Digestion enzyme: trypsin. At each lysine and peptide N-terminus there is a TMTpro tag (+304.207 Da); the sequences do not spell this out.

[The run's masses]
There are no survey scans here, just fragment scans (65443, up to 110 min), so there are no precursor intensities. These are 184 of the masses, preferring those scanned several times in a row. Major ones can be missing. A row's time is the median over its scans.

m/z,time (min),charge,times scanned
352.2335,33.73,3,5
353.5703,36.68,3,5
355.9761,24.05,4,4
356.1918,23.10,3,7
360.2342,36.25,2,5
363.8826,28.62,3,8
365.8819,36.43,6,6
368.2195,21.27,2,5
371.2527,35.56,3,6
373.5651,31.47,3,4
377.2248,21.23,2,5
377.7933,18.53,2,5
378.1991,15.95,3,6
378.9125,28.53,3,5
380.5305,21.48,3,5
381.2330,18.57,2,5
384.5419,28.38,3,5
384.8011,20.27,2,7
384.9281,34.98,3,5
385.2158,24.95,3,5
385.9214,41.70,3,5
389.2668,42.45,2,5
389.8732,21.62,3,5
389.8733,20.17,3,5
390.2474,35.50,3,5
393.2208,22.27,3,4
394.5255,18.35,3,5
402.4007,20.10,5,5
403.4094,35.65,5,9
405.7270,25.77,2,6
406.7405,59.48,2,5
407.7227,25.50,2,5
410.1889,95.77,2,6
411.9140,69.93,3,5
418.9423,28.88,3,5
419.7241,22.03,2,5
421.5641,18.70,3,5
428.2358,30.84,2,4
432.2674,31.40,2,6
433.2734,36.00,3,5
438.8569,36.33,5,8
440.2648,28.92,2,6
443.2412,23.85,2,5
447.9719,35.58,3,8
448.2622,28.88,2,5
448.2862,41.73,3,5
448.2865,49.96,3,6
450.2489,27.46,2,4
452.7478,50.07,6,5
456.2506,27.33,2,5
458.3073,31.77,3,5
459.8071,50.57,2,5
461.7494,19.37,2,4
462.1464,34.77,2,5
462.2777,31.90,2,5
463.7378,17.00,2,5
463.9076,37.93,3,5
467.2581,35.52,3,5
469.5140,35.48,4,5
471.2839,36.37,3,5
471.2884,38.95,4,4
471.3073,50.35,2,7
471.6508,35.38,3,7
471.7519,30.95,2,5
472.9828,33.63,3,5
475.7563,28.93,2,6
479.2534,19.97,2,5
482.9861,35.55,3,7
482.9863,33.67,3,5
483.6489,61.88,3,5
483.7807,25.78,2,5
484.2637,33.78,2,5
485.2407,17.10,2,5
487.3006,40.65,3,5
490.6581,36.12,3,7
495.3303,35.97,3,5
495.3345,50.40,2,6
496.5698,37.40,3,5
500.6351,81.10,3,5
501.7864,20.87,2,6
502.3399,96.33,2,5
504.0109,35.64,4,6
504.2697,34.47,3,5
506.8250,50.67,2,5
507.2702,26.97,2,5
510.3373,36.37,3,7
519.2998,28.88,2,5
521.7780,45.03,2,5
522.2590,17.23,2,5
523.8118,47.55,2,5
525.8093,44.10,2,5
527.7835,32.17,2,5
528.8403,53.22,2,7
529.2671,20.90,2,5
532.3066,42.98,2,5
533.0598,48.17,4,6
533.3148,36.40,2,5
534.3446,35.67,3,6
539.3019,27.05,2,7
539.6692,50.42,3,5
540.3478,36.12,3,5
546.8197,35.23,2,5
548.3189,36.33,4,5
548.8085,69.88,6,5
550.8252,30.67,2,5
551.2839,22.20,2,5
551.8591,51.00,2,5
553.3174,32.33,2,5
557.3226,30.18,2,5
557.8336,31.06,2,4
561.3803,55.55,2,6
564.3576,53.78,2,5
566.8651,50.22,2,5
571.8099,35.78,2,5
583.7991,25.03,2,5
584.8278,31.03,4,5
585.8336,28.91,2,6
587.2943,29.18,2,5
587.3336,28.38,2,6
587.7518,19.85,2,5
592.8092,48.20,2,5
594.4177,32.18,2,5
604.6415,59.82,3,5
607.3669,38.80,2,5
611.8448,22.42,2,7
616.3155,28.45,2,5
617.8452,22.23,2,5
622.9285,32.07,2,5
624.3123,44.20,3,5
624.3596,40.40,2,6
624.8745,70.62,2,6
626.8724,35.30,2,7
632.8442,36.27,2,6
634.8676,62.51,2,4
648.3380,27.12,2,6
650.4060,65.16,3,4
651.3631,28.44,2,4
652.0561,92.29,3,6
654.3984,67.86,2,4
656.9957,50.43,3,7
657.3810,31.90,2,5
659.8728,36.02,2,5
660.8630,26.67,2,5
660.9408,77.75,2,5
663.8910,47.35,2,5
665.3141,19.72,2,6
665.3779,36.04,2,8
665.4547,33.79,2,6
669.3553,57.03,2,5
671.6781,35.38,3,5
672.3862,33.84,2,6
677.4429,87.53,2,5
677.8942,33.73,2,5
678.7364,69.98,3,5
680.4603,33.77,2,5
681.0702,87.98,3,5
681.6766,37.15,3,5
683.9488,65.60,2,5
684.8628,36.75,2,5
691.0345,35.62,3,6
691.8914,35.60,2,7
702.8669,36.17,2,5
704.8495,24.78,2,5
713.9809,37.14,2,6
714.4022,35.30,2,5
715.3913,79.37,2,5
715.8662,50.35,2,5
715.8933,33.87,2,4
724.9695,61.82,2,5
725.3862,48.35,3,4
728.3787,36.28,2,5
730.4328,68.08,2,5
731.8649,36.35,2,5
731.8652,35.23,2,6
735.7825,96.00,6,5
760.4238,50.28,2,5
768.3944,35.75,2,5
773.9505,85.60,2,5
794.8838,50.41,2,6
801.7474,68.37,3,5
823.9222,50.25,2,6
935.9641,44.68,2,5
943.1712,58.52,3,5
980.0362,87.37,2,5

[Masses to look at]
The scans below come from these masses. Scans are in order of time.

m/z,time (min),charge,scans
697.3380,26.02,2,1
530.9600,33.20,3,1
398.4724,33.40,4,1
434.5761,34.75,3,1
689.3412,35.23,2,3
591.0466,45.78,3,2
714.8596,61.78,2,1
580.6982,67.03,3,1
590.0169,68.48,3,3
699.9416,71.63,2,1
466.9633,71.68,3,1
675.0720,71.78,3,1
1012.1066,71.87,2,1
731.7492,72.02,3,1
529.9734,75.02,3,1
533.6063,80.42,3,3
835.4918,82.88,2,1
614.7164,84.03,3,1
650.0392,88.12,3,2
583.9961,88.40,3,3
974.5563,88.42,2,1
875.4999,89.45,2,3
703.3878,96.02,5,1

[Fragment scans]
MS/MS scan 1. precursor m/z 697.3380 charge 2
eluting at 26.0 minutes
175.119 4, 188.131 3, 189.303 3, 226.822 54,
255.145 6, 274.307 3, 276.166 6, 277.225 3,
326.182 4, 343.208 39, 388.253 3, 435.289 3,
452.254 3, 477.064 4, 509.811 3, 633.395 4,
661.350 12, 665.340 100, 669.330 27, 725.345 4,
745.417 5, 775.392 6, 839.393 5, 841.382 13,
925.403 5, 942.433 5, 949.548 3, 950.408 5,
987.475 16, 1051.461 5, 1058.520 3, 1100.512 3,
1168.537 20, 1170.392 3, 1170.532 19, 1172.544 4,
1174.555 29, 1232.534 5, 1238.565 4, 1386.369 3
Identified fragments: 175.119 [y1+ +R]; 343.208 [y3+ +AP]; 669.330 [y6+ +NPD]; 841.382 [y8+ +GD]; 942.433 [y9+ +T]; 452.254 [b1+ +M[Oxidation]]; 725.345 [b4+ +TGD]; 839.393 [b5+ +N]; 1051.461 [b7+ +PD]; 255.145 [y2-NH3+]; 326.182 [y3-NH3+]; 925.403 [y9-NH3+]; 661.350 [b4-CH4SO+]; 775.392 [b5-CH4SO+]; 987.475 [b7-CH4SO+]; 665.340 [p-CH4SO++]
Matches:
- M[Oxidation]TGDNPDAPR 99%

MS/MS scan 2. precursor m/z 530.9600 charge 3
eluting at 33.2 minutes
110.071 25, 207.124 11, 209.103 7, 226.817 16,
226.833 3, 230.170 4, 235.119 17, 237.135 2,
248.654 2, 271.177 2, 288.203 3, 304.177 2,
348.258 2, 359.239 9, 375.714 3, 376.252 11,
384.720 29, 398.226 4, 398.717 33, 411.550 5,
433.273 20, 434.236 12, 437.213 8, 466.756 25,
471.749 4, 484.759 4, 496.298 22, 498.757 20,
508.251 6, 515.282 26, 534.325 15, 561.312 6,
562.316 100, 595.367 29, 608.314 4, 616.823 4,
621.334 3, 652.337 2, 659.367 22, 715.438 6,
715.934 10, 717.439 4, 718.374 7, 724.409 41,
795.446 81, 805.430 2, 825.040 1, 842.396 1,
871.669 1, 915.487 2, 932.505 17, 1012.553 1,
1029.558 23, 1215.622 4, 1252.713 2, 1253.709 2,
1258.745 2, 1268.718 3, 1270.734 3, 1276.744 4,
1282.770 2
Identified fragments: 288.203 [y2+ +LR]; 359.239 [y3+ +A]; 496.298 [y4+ +H]; 248.654 [y4++]; 595.367 [y5+ +V]; 724.409 [y6+ +E]; 795.446 [y7+ +A]; 398.226 [y7++]; 932.505 [y8+ +H]; 466.756 [y8++]; 1029.558 [y9+ +P]; 515.282 [y9++]; 1215.622 [y11+ +GE]; 608.314 [y11++]; 376.252 [b1+ +A]; 433.273 [b2+ +G]; 562.316 [b3+ +E]; 659.367 [b4+ +P]; 398.717 [b5++ +H]; 434.236 [b6++ +A]; 498.757 [b7++ +E]; 616.823 [b9++ +VH]; 652.337 [b10++ +A]; 271.177 [y2-NH3+]; 915.487 [y8-NH3+]; 348.258 [a1+]; 534.325 [a3+]; 207.124 [int. PH-CO]; 209.103 [int. HA]; 235.119 [int. PH]; 237.135 [int. VH]; 437.213 [int. HAEV]; 110.071 [immonium H]
Matches:
- AGEPHAEVHALR 99%

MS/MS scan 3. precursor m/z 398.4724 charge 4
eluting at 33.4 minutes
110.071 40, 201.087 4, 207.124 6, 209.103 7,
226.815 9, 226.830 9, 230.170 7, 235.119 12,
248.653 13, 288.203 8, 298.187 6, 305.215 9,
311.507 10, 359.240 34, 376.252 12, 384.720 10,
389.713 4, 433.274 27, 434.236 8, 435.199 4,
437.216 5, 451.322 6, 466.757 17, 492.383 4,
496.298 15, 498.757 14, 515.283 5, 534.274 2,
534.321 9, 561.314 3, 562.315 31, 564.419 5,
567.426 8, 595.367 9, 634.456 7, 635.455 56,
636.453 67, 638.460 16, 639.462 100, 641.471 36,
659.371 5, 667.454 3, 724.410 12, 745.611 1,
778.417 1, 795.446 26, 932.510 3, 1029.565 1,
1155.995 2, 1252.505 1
Same neutral mass as scan 2, in a different charge state and at about the same time. The peaks in common include that scan's y4++, y5+, y6+, y7+, y8+, y8++, y9+ and y9++.
Identified fragments: 288.203 [y2+ +LR]; 359.240 [y3+ +A]; 496.298 [y4+ +H]; 248.653 [y4++]; 595.367 [y5+ +V]; 298.187 [y5++]; 724.410 [y6+ +E]; 795.446 [y7+ +A]; 932.510 [y8+ +H]; 466.757 [y8++]; 311.507 [y8+++]; 1029.565 [y9+ +P]; 515.283 [y9++]; 376.252 [b1+ +A]; 433.274 [b2+ +G]; 562.315 [b3+ +E]; 659.371 [b4+ +P]; 434.236 [b6++ +HA]; 498.757 [b7++ +E]; 778.417 [b5-H2O+]; 389.713 [b5-H2O++]; 534.321 [a3+]; 201.087 [int. AE]; 207.124 [int. PH-CO]; 209.103 [int. HA]; 235.119 [int. PH]; 435.199 [int. EPHA]; 437.216 [int. HAEV]; 110.071 [immonium H]; 305.215 [cleaved tag]
Matches:
- AGEPHAEVHALR 99%

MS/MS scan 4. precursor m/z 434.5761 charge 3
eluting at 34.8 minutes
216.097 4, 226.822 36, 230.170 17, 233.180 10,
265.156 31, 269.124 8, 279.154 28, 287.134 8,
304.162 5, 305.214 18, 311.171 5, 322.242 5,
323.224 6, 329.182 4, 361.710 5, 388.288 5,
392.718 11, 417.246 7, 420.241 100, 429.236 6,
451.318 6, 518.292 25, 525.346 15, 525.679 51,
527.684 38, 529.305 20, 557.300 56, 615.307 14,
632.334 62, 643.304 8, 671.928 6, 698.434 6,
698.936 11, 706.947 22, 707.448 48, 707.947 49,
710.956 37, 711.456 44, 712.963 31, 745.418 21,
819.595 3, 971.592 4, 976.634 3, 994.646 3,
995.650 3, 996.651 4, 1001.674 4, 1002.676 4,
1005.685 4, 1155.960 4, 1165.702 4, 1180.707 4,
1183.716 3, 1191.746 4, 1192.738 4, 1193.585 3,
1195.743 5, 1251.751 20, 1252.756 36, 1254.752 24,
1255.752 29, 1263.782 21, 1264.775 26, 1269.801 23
Identified fragments: 304.162 [y2+ +ER]; 417.246 [y3+ +I]; 518.292 [y4+ +T]; 632.334 [y5+ +N]; 745.418 [y6+ +L]; 420.241 [b1+ +D]; 557.300 [b2+ +H]; 279.154 [b2++]; 392.718 [b4++ +LN]; 287.134 [y2-NH3+]; 615.307 [y5-NH3+]; 529.305 [a2+]; 311.171 [int. LNT-H2O]; 329.182 [int. LNT]; 305.214 [cleaved tag]
Matches:
- DHLNTIER 99%

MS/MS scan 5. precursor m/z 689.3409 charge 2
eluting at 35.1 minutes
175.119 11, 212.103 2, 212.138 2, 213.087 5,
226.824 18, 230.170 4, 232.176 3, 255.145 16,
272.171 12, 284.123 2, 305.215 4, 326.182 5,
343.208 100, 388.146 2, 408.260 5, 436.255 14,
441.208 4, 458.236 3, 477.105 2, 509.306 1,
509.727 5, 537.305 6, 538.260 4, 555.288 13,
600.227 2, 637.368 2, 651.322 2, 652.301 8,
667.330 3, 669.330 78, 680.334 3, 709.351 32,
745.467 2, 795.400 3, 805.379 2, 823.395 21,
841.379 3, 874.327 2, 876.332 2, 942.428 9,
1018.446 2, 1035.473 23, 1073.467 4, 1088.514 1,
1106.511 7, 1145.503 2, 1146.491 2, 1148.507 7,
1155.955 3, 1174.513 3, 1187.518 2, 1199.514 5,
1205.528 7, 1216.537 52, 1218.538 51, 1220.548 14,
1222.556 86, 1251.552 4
Relative to scan 1, the neutral mass is about 15.99 Da lighter. Shared peaks include scan 1's y1+, y3+, y6+, y8+ and y9+. Moved by the same mass: scan 1's b1+ to 436.255, b4+ to 709.351, b5+ to 823.395, b7+ to 1035.473.
Identified fragments: 175.119 [y1+ +R]; 272.171 [y2+ +P]; 343.208 [y3+ +A]; 458.236 [y4+ +D]; 555.288 [y5+ +P]; 669.330 [y6+ +N]; 841.379 [y8+ +GD]; 942.428 [y9+ +T]; 436.255 [b1+ +M]; 537.305 [b2+ +T]; 709.351 [b4+ +GD]; 823.395 [b5+ +N]; 1035.473 [b7+ +PD]; 1106.511 [b8+ +A]; 255.145 [y2-NH3+]; 326.182 [y3-NH3+]; 441.208 [y4-NH3+]; 538.260 [y5-NH3+]; 651.322 [y6-H2O+]; 652.301 [y6-NH3+]; 805.379 [b5-H2O+]; 1018.446 [b7-NH3+]; 408.260 [a1+]; 509.306 [a2+]; 795.400 [a5+]; 680.334 [p-H2O++]; 212.103 [int. NP]; 213.087 [int. PD]; 284.123 [int. PDA]; 388.146 [int. TGDN]; 305.215 [cleaved tag]
Matches:
- MTGDNPDAPR 99%

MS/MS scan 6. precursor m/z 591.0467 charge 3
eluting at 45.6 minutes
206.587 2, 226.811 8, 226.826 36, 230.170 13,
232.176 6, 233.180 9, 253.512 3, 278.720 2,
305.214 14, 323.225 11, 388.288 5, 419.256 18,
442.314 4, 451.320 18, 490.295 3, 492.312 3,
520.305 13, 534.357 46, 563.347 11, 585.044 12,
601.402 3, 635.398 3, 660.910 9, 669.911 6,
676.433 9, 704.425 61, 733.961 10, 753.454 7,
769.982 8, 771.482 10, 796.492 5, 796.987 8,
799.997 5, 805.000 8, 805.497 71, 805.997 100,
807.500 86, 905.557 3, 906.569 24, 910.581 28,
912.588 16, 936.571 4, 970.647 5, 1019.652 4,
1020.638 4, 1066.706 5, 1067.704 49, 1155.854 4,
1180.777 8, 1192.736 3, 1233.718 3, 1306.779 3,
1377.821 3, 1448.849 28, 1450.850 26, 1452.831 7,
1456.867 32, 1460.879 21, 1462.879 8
Identified fragments: 451.320 [y1+ +K]; 442.314 [y2++ +K]; 970.647 [y3+ +S]; 1067.704 [y4+ +P]; 534.357 [y4++]; 419.256 [b1+ +N]; 520.305 [b2+ +T]; 704.425 [b4+ +AI]; 660.910 [b7++ +PSK]; 492.312 [a2+]; 563.347 [a3+]; 676.433 [a4+]; 585.044 [p-H2O+++]; 305.214 [cleaved tag]
Matches:
- NTAIPSKK 98%

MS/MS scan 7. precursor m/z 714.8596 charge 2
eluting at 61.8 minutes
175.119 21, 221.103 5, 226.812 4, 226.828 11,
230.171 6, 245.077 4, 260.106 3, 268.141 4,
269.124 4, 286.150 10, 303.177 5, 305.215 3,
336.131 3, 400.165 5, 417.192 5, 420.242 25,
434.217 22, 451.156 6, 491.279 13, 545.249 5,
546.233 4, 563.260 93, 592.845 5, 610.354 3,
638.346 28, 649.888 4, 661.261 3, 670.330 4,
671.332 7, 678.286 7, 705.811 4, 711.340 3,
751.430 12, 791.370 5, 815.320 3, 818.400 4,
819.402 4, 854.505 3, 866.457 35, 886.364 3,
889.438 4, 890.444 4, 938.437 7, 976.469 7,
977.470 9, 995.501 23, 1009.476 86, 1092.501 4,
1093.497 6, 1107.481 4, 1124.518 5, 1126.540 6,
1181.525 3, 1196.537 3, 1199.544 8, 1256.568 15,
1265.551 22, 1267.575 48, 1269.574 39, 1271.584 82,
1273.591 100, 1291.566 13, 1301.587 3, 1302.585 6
Identified fragments: 175.119 [y1+ +R]; 303.177 [y2+ +Q]; 434.217 [y3+ +M]; 563.260 [y4+ +E]; 678.286 [y5+ +D]; 791.370 [y6+ +I]; 938.437 [y7+ +F]; 1009.476 [y8+ +A]; 420.242 [b1+ +D]; 491.279 [b2+ +A]; 638.346 [b3+ +F]; 751.430 [b4+ +I]; 866.457 [b5+ +D]; 995.501 [b6+ +E]; 1126.540 [b7+ +M]; 286.150 [y2-NH3+]; 417.192 [y3-NH3+]; 545.249 [y4-H2O+]; 546.233 [y4-NH3+]; 661.261 [y5-NH3+]; 610.354 [a3+]; 245.077 [int. DE]; 260.106 [int. MQ]; 305.215 [cleaved tag]
Matches:
- DAFIDEMQR 99%

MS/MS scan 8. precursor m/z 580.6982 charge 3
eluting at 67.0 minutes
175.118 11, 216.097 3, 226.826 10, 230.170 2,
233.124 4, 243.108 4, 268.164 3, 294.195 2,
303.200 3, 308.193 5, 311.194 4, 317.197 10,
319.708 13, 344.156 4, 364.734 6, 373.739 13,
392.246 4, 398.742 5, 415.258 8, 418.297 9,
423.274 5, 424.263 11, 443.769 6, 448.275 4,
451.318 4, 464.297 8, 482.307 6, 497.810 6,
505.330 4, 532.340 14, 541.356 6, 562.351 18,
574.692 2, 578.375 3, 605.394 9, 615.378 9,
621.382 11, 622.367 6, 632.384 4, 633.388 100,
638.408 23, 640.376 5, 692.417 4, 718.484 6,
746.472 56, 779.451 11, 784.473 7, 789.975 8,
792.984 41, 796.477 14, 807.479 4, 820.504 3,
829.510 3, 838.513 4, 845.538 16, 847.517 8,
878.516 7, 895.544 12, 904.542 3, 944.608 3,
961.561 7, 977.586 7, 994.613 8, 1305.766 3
Identified fragments: 175.118 [y1+ +R]; 541.356 [y4+ +PLR]; 638.408 [y5+ +P]; 319.708 [y5++]; 796.477 [y7+ +SA]; 398.742 [y7++]; 895.544 [y8+ +V]; 448.275 [y8++]; 994.613 [y9+ +V]; 497.810 [y9++]; 418.297 [b1+ +I]; 532.340 [b2+ +N]; 633.388 [b3+ +T]; 746.472 [b4+ +I]; 845.538 [b5+ +V]; 944.608 [b6+ +V]; 621.382 [y5-NH3+]; 311.194 [y5-NH3++]; 692.417 [y6-NH3+]; 779.451 [y7-NH3+]; 878.516 [y8-NH3+]; 977.586 [y9-NH3+]; 1305.766 [y12-NH3+]; 615.378 [b3-H2O+]; 605.394 [a3+]; 574.692 [p-H2O+++]; 216.097 [int. NT]; 464.297 [int. PPLR]
Matches:
- INTIVVSAPPLRR 99%

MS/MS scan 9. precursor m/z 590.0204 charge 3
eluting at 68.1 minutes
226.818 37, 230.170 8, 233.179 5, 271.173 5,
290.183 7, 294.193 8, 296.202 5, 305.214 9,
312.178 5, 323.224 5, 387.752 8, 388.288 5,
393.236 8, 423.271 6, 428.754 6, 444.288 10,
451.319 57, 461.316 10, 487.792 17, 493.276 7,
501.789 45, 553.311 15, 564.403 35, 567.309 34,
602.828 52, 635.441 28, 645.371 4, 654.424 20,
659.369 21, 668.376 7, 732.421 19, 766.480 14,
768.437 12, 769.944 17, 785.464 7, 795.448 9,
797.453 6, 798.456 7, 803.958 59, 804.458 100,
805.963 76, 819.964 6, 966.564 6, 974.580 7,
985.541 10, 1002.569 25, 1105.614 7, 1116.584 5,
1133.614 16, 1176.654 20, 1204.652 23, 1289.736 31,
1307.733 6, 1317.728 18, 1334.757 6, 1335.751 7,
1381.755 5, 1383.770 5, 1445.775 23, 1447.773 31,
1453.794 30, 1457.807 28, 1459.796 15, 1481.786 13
Identified fragments: 451.319 [y1+ +K]; 564.403 [y2+ +L]; 635.441 [y3+ +A]; 766.480 [y4+ +M]; 966.564 [y6+ +AE]; 1307.733 [y9+ +PLM]; 461.316 [b1+ +R]; 1002.569 [b6+]; 501.789 [b6++]; 1133.614 [b7+ +M]; 567.309 [b7++]; 1204.652 [b8+ +A]; 602.828 [b8++]; 1317.728 [b9+ +L]; 659.369 [b9++]; 1289.736 [y9-H2O+]; 645.371 [y9-H2O++]; 271.173 [b2-NH3++]; 654.424 [b3-NH3+]; 785.464 [b4-NH3+]; 393.236 [b4-NH3++]; 428.754 [b5-NH3++]; 985.541 [b6-NH3+]; 493.276 [b6-NH3++]; 1116.584 [b7-NH3+]; 974.580 [a6+]; 1105.614 [a7+]; 1176.654 [a8+]; 305.214 [cleaved tag]
Matches:
- RPLMAEMALK 99%

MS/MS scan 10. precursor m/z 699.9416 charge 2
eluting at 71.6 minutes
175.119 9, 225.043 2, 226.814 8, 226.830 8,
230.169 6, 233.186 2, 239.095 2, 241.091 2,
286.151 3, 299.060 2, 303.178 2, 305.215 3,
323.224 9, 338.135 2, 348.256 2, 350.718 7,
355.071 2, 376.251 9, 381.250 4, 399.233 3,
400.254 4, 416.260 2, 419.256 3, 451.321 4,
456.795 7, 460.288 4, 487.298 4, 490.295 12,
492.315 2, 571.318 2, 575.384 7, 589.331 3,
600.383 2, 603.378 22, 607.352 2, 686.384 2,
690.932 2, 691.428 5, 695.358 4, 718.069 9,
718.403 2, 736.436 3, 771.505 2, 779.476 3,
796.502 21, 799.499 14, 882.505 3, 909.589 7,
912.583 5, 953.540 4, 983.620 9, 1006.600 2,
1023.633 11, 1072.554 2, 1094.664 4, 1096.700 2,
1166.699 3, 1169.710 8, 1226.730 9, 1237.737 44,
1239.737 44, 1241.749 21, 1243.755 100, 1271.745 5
Identified fragments: 175.119 [y1+ +R]; 303.178 [y2+ +Q]; 416.260 [y3+ +I]; 487.298 [y4+ +A]; 600.383 [y5+ +L]; 796.502 [y7+ +PV]; 909.589 [y8+ +L]; 1023.633 [y9+ +N]; 376.251 [b1+ +A]; 490.295 [b2+ +N]; 603.378 [b3+ +L]; 799.499 [b5+ +PV]; 912.583 [b6+ +L]; 983.620 [b7+ +A]; 1096.700 [b8+ +I]; 286.151 [y2-NH3+]; 399.233 [y3-NH3+]; 779.476 [y7-NH3+]; 1006.600 [y9-NH3+]; 348.256 [a1+]; 575.384 [a3+]; 771.505 [a5+]; 690.932 [p-H2O++]; 691.428 [p-NH3++]; 381.250 [int. PVLA]; 305.215 [cleaved tag]
Matches:
- ANLPVLAIQR 99%

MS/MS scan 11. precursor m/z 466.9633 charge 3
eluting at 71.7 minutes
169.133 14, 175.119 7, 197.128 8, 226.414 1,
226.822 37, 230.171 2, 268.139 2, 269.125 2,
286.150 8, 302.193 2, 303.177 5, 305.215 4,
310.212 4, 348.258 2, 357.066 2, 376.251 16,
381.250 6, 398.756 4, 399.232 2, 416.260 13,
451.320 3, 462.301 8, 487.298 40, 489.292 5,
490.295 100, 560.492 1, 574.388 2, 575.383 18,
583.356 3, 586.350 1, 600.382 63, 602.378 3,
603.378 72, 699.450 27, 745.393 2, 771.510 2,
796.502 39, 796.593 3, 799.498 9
Same neutral mass as scan 10, in a different charge state and at about the same time. Recurring here: scan 10's b3+, b5+, y1+, y2+, y3+, y4+, y5+ and y7+.
Identified fragments: 175.119 [y1+ +R]; 303.177 [y2+ +Q]; 416.260 [y3+ +I]; 487.298 [y4+ +A]; 600.382 [y5+ +L]; 699.450 [y6+ +V]; 796.502 [y7+ +P]; 398.756 [y7++]; 376.251 [b1+ +A]; 490.295 [b2+ +N]; 603.378 [b3+ +L]; 799.498 [b5+ +PV]; 286.150 [y2-NH3+]; 399.232 [y3-NH3+]; 583.356 [y5-NH3+]; 586.350 [b3-NH3+]; 348.258 [a1+]; 462.301 [a2+]; 575.383 [a3+]; 169.133 [int. PV-CO]; 197.128 [int. PV]; 310.212 [int. LPV]; 381.250 [int. PVLA]; 305.215 [cleaved tag]
Matches:
- ANLPVLAIQR 99%

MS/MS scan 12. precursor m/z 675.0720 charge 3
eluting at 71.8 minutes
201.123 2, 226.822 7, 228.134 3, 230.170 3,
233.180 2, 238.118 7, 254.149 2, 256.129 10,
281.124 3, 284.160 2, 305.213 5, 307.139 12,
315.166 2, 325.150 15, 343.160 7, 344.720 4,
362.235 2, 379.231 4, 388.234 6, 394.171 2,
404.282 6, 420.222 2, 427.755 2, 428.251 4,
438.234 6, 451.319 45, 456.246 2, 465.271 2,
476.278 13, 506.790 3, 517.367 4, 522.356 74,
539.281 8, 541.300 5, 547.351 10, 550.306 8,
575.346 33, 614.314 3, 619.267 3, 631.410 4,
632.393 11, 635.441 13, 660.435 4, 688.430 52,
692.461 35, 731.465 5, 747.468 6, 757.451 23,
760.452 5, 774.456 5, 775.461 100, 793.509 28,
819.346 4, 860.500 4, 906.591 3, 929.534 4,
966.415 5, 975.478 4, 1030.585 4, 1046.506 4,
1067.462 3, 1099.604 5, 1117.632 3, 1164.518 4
Identified fragments: 451.319 [y1+ +K]; 522.356 [y2+ +A]; 635.441 [y3+ +I]; 692.461 [y4+ +G]; 793.509 [y5+ +T]; 906.591 [y6+ +L]; 362.235 [b1+ +G]; 476.278 [b2+ +N]; 575.346 [b3+ +V]; 688.430 [b4+ +L]; 775.461 [b5+ +S]; 929.534 [b7+ +PG]; 1030.585 [b8+ +T]; 757.451 [b5-H2O+]; 1099.604 [b9-H2O+]; 547.351 [a3+]; 660.435 [a4+]; 747.468 [a5+]; 201.123 [int. LS]; 238.118 [int. PGT-H2O]; 256.129 [int. PGT]; 343.160 [int. SPGT]; 456.246 [int. PGTSL]; 305.213 [cleaved tag]
Matches:
- GNVLSPGTSLTGIAK 99%
Probable second peptide in the scan: VLNEM[Oxidation]AADDALSEAVR/3 at m/z 675.35, with 517.367 [b2+]; 631.410 [b3+]; 760.452 [b4+]; 975.478 [y9+]; 1046.506 [y10+]

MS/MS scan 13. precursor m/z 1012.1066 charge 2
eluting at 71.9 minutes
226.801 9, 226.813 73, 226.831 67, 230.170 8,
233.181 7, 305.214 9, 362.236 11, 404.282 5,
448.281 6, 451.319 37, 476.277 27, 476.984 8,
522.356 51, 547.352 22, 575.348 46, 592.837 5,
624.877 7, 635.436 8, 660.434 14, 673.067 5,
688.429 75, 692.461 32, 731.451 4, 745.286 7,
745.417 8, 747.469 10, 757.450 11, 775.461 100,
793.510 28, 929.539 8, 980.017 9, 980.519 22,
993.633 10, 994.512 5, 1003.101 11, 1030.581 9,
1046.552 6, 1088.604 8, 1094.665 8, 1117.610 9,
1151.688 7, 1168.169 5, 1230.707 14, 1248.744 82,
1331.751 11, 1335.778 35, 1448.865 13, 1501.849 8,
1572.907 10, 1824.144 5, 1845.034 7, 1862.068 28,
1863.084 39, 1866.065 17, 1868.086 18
Same neutral mass as scan 12, at another charge and at about the same time. The peaks in common include that scan's b5+, b7+, b8+, y1+, y2+, y3+, y4+ and y5+.
Identified fragments: 451.319 [y1+ +K]; 522.356 [y2+ +A]; 635.436 [y3+ +I]; 692.461 [y4+ +G]; 793.510 [y5+ +T]; 993.633 [y7+ +SL]; 1094.665 [y8+ +T]; 1151.688 [y9+ +G]; 1248.744 [y10+ +P]; 624.877 [y10++]; 1335.778 [y11+ +S]; 1448.865 [y12+ +L]; 362.236 [b1+ +G]; 476.277 [b2+ +N]; 575.348 [b3+ +V]; 688.429 [b4+ +L]; 775.461 [b5+ +S]; 929.539 [b7+ +PG]; 1030.581 [b8+ +T]; 1117.610 [b9+ +S]; 1230.707 [b10+ +L]; 1331.751 [b11+ +T]; 1501.849 [b13+ +GI]; 1572.907 [b14+ +A]; 757.450 [b5-H2O+]; 448.281 [a2+]; 547.352 [a3+]; 660.434 [a4+]; 747.469 [a5+]; 1003.101 [p-H2O++]; 305.214 [cleaved tag]
Matches:
- GNVLSPGTSLTGIAK 99%

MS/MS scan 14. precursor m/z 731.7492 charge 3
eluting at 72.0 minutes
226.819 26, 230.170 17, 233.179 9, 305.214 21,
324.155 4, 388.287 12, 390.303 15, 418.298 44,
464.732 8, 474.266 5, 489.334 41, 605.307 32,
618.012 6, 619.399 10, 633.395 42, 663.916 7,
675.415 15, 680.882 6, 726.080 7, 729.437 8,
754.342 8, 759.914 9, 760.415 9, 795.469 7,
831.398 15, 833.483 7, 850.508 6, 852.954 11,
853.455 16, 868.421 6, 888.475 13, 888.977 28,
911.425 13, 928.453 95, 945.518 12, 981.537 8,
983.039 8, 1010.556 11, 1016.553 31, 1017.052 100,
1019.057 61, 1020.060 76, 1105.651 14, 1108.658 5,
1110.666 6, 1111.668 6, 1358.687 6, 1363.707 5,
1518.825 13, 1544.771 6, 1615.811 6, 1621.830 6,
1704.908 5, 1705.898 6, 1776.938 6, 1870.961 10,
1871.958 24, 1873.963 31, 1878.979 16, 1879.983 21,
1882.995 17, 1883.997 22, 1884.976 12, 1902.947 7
Identified fragments: 474.266 [y4+]; 605.307 [y5+ +M]; 831.398 [y7+ +PE]; 928.453 [y8+ +P]; 464.732 [y8++]; 680.882 [y9++ +K]; 1518.825 [y11+ +GT]; 759.914 [y11++]; 1704.908 [y12+ +W]; 852.954 [y12++]; 888.475 [y13++ +A]; 418.298 [b1+ +L]; 489.334 [b2+ +A]; 675.415 [b3+ +W]; 833.483 [b5+ +GT]; 633.395 [b6++ +K]; 911.425 [y8-NH3+]; 390.303 [a1+]; 324.155 [int. PPE]; 305.214 [cleaved tag]; 760.415 [y11++ iso1]; 853.455 [y12++ iso1]; 888.977 [y13++ iso1]; 1705.898 [y12+ iso1]
Matches:
- LAWGTKPPEMGLER 99%

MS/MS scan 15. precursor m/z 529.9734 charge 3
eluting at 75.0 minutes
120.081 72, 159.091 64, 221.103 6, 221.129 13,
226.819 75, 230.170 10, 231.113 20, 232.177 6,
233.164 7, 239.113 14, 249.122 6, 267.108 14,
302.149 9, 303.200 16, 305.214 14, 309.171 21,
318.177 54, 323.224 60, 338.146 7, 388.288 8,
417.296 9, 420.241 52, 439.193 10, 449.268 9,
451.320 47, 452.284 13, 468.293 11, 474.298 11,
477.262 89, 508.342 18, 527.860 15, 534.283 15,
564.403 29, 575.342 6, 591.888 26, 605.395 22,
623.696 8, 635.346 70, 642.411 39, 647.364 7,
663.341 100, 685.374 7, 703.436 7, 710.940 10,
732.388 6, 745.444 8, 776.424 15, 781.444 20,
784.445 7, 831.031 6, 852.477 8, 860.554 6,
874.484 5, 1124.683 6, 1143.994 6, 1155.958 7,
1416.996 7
Identified fragments: 451.320 [y1+ +K]; 508.342 [y2+ +G]; 605.395 [y3+ +P]; 303.200 [y3++]; 452.284 [b1+ +F]; 781.444 [b4+ +TLD]; 852.477 [b5+ +A]; 120.081 [immonium F]; 305.214 [cleaved tag]
Matches:
- FTLDAMPGK 99%

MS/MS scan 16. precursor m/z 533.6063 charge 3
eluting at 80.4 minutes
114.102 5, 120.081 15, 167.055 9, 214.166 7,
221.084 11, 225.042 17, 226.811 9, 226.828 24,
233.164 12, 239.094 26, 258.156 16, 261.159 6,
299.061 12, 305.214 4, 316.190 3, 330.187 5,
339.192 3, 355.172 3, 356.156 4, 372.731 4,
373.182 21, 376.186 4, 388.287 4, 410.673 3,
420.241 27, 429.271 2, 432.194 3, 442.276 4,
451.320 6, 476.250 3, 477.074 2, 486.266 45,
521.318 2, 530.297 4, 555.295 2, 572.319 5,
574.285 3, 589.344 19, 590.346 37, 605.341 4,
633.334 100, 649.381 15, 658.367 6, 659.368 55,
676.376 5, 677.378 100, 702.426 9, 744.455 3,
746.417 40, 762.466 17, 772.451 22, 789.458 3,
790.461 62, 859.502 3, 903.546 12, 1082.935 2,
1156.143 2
Identified fragments: none
Matches: not identified

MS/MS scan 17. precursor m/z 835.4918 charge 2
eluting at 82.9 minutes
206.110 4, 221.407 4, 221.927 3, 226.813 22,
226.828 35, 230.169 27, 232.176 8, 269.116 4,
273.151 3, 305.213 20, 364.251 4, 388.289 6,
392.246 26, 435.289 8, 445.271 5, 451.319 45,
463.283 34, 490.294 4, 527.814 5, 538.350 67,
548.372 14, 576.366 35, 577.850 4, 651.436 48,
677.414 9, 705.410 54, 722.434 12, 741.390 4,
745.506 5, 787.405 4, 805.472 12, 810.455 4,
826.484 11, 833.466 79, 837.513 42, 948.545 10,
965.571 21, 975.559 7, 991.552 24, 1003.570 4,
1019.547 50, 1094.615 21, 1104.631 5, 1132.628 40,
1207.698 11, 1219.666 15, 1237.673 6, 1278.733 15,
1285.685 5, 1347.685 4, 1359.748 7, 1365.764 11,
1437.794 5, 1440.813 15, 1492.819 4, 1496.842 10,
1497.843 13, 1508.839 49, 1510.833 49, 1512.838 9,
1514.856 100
Identified fragments: 451.319 [y1+ +K]; 538.350 [y2+ +S]; 651.436 [y3+ +L]; 837.513 [y4+ +W]; 965.571 [y5+ +Q]; 1094.615 [y6+ +E]; 1207.698 [y7+ +L]; 1278.733 [y8+ +A]; 392.246 [b1+ +S]; 463.283 [b2+ +A]; 576.366 [b3+ +L]; 705.410 [b4+ +E]; 833.466 [b5+ +Q]; 1019.547 [b6+ +W]; 1132.628 [b7+ +L]; 1219.666 [b8+ +S]; 948.545 [y5-NH3+]; 445.271 [b2-H2O+]; 364.251 [a1+]; 435.289 [a2+]; 548.372 [a3+]; 677.414 [a4+]; 805.472 [a5+]; 991.552 [a6+]; 1104.631 [a7+]; 826.484 [p-H2O++]; 305.213 [cleaved tag]
Matches:
- SALEQWLSK 99%

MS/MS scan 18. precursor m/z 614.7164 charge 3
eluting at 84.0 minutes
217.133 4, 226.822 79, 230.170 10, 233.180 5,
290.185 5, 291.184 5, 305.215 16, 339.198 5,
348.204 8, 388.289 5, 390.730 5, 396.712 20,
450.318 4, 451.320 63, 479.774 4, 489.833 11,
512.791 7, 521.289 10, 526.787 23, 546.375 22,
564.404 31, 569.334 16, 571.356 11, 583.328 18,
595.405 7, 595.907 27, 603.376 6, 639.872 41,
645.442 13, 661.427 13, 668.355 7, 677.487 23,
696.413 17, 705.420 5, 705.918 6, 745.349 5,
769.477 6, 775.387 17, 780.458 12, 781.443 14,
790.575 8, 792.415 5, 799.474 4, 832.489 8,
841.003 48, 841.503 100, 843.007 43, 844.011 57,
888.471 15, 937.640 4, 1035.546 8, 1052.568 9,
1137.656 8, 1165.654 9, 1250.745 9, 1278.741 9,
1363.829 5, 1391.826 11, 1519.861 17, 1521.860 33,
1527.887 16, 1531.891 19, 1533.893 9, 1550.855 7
Identified fragments: 451.320 [y1+ +K]; 564.404 [y2+ +L]; 677.487 [y3+ +L]; 790.575 [y4+ +I]; 937.640 [y5+ +F]; 661.427 [y8++ +RDL]; 521.289 [b2+ +TD]; 339.198 [b3++ +R]; 792.415 [b4+ +D]; 396.712 [b4++]; 1052.568 [b6+ +LF]; 526.787 [b6++]; 1165.654 [b7+ +I]; 583.328 [b7++]; 1278.741 [b8+ +L]; 639.872 [b8++]; 1391.826 [b9+ +L]; 696.413 [b9++]; 775.387 [b4-NH3+]; 888.471 [b5-NH3+]; 1035.546 [b6-NH3+]; 1137.656 [a7+]; 1250.745 [a8+]; 1363.829 [a9+]; 305.215 [cleaved tag]
Matches:
- TDRDLFILLK 99%

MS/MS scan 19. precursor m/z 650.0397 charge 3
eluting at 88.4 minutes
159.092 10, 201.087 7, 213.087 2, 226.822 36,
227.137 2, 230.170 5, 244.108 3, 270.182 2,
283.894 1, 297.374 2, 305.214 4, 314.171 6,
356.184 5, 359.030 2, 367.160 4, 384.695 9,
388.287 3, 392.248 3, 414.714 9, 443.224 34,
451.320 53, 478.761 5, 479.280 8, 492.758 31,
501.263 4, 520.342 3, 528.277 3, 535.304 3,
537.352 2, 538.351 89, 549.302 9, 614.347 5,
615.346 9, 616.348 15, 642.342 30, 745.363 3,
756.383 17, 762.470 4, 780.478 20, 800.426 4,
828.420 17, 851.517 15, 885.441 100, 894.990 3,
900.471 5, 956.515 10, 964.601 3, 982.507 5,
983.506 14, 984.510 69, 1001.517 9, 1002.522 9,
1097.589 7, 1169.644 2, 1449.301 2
Identified fragments: 451.320 [y1+ +K]; 538.351 [y2+ +S]; 780.478 [y4+ +EL]; 851.517 [y5+ +A]; 964.601 [y6+ +L]; 392.248 [b1+ +S]; 479.280 [b2+ +S]; 642.342 [b3+ +Y]; 828.420 [b4+ +W]; 885.441 [b5+ +G]; 984.510 [b6+ +V]; 1097.589 [b7+ +L]; 520.342 [y2-H2O+]; 762.470 [y4-H2O+]; 614.347 [a3+]; 800.426 [a4+]; 956.515 [a6+]; 201.087 [int. AE]; 244.108 [int. WG]; 270.182 [int. GVL]; 314.171 [int. LAE]; 159.092 [immonium W]; 305.214 [cleaved tag]
Matches:
- SSYWGVLAELSK 99%

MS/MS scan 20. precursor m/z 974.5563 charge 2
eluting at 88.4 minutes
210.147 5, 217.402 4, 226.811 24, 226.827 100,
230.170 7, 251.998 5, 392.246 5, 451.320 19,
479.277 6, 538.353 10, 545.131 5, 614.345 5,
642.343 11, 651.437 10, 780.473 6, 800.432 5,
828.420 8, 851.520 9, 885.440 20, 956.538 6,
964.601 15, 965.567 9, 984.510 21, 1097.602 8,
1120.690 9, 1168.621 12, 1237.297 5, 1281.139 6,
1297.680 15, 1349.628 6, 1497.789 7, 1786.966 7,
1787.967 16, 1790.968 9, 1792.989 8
The same neutral mass as scan 19, in a different charge state and at about the same time. Shared peaks include scan 19's b5+, b6+, b7+, y1+, y2+, y4+, y5+ and y6+.
Identified fragments: 451.320 [y1+ +K]; 538.353 [y2+ +S]; 651.437 [y3+ +L]; 780.473 [y4+ +E]; 851.520 [y5+ +A]; 964.601 [y6+ +L]; 1120.690 [y8+ +GV]; 392.246 [b1+ +S]; 479.277 [b2+ +S]; 642.343 [b3+ +Y]; 828.420 [b4+ +W]; 885.440 [b5+ +G]; 984.510 [b6+ +V]; 1097.602 [b7+ +L]; 1168.621 [b8+ +A]; 1297.680 [b9+ +E]; 1497.789 [b11+ +LS]; 614.345 [a3+]; 800.432 [a4+]
Matches:
- SSYWGVLAELSK 99%

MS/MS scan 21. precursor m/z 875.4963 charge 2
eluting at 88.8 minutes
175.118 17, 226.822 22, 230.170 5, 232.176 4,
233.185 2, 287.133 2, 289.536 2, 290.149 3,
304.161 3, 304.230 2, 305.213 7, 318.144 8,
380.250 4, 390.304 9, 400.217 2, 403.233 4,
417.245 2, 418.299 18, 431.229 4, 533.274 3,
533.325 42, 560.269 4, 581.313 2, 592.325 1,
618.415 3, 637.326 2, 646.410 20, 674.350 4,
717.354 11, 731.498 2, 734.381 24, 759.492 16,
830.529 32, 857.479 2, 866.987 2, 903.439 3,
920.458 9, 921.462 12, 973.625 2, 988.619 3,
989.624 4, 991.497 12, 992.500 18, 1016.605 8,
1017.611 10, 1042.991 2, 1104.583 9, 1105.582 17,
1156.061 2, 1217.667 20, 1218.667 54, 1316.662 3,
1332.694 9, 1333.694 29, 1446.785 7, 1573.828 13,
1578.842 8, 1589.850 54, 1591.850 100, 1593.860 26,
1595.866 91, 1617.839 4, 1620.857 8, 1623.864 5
Identified fragments: 175.118 [y1+ +R]; 304.161 [y2+ +E]; 417.245 [y3+ +I]; 637.326 [y5+ +GY]; 734.381 [y6+ +P]; 920.458 [y7+ +W]; 991.497 [y8+ +A]; 1104.583 [y9+ +I]; 1217.667 [y10+ +I]; 1332.694 [y11+ +D]; 418.299 [b1+ +L]; 533.325 [b2+ +D]; 646.410 [b3+ +I]; 759.492 [b4+ +I]; 830.529 [b5+ +A]; 1016.605 [b6+ +W]; 287.133 [y2-NH3+]; 400.217 [y3-NH3+]; 717.354 [y6-NH3+]; 903.439 [y7-NH3+]; 390.304 [a1+]; 618.415 [a3+]; 731.498 [a4+]; 988.619 [a6+]; 866.987 [p-NH3++]; 318.144 [int. PGY]; 431.229 [int. PGYI]; 560.269 [int. PGYIE]; 305.213 [cleaved tag]
Matches:
- LDIIAWPGYIER 99%

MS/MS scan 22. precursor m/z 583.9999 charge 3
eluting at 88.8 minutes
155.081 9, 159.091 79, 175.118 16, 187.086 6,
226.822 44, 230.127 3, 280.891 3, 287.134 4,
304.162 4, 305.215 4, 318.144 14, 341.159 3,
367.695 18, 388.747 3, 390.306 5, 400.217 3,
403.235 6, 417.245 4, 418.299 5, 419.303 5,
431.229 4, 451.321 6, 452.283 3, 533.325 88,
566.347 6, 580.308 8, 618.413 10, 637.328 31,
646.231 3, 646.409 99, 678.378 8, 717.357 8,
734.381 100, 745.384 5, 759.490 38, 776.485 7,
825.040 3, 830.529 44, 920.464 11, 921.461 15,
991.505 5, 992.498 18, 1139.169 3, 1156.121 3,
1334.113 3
The same neutral mass as scan 21, at another charge and at about the same time. The peaks in common include that scan's b5+, y1+, y2+, y3+, y5+, y6+, y7+ and y8+.
Identified fragments: 175.118 [y1+ +R]; 304.162 [y2+ +E]; 417.245 [y3+ +I]; 580.308 [y4+ +Y]; 637.328 [y5+ +G]; 734.381 [y6+ +P]; 367.695 [y6++]; 920.464 [y7+ +W]; 991.505 [y8+ +A]; 418.299 [b1+ +L]; 533.325 [b2+ +D]; 646.409 [b3+ +I]; 759.490 [b4+ +I]; 830.529 [b5+ +A]; 287.134 [y2-NH3+]; 400.217 [y3-NH3+]; 717.357 [y6-NH3+]; 390.306 [a1+]; 618.413 [a3+]; 155.081 [int. PG]; 318.144 [int. PGY]; 341.159 [int. WPG]; 431.229 [int. PGYI]; 159.091 [immonium W]; 305.215 [cleaved tag]
Matches:
- LDIIAWPGYIER 99%

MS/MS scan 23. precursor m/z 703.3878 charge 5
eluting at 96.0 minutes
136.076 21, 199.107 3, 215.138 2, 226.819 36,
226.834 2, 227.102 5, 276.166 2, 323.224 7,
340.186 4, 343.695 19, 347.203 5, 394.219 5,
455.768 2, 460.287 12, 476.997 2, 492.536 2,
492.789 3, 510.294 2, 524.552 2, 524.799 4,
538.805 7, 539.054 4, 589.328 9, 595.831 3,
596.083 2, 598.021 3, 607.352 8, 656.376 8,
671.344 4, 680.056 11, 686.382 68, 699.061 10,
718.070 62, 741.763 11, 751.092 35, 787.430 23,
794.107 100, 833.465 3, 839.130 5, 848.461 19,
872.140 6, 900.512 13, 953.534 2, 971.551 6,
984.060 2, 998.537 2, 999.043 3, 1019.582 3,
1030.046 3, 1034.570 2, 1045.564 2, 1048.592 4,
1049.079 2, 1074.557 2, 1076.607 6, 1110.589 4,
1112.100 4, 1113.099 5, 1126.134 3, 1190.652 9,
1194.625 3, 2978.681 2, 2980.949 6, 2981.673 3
Identified fragments: none
Matches: none found

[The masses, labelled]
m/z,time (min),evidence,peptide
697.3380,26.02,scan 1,M[Oxidation]TGDNPDAPR
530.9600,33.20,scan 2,AGEPHAEVHALR
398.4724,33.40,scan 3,AGEPHAEVHALR
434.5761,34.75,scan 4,DHLNTIER
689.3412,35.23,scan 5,MTGDNPDAPR
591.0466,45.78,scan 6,NTAIPSKK
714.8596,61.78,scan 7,DAFIDEMQR
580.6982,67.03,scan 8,INTIVVSAPPLRR
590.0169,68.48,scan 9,RPLMAEMALK
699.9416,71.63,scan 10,ANLPVLAIQR
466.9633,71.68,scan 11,ANLPVLAIQR
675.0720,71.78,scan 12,GNVLSPGTSLTGIAK
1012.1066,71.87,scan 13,GNVLSPGTSLTGIAK
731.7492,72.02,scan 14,LAWGTKPPEMGLER
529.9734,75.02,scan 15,FTLDAMPGK
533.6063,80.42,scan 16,no label
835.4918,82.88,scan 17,SALEQWLSK
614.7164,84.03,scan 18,TDRDLFILLK
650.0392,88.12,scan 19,SSYWGVLAELSK
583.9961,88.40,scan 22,LDIIAWPGYIER
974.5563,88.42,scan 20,SSYWGVLAELSK
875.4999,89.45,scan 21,LDIIAWPGYIER
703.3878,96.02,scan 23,no label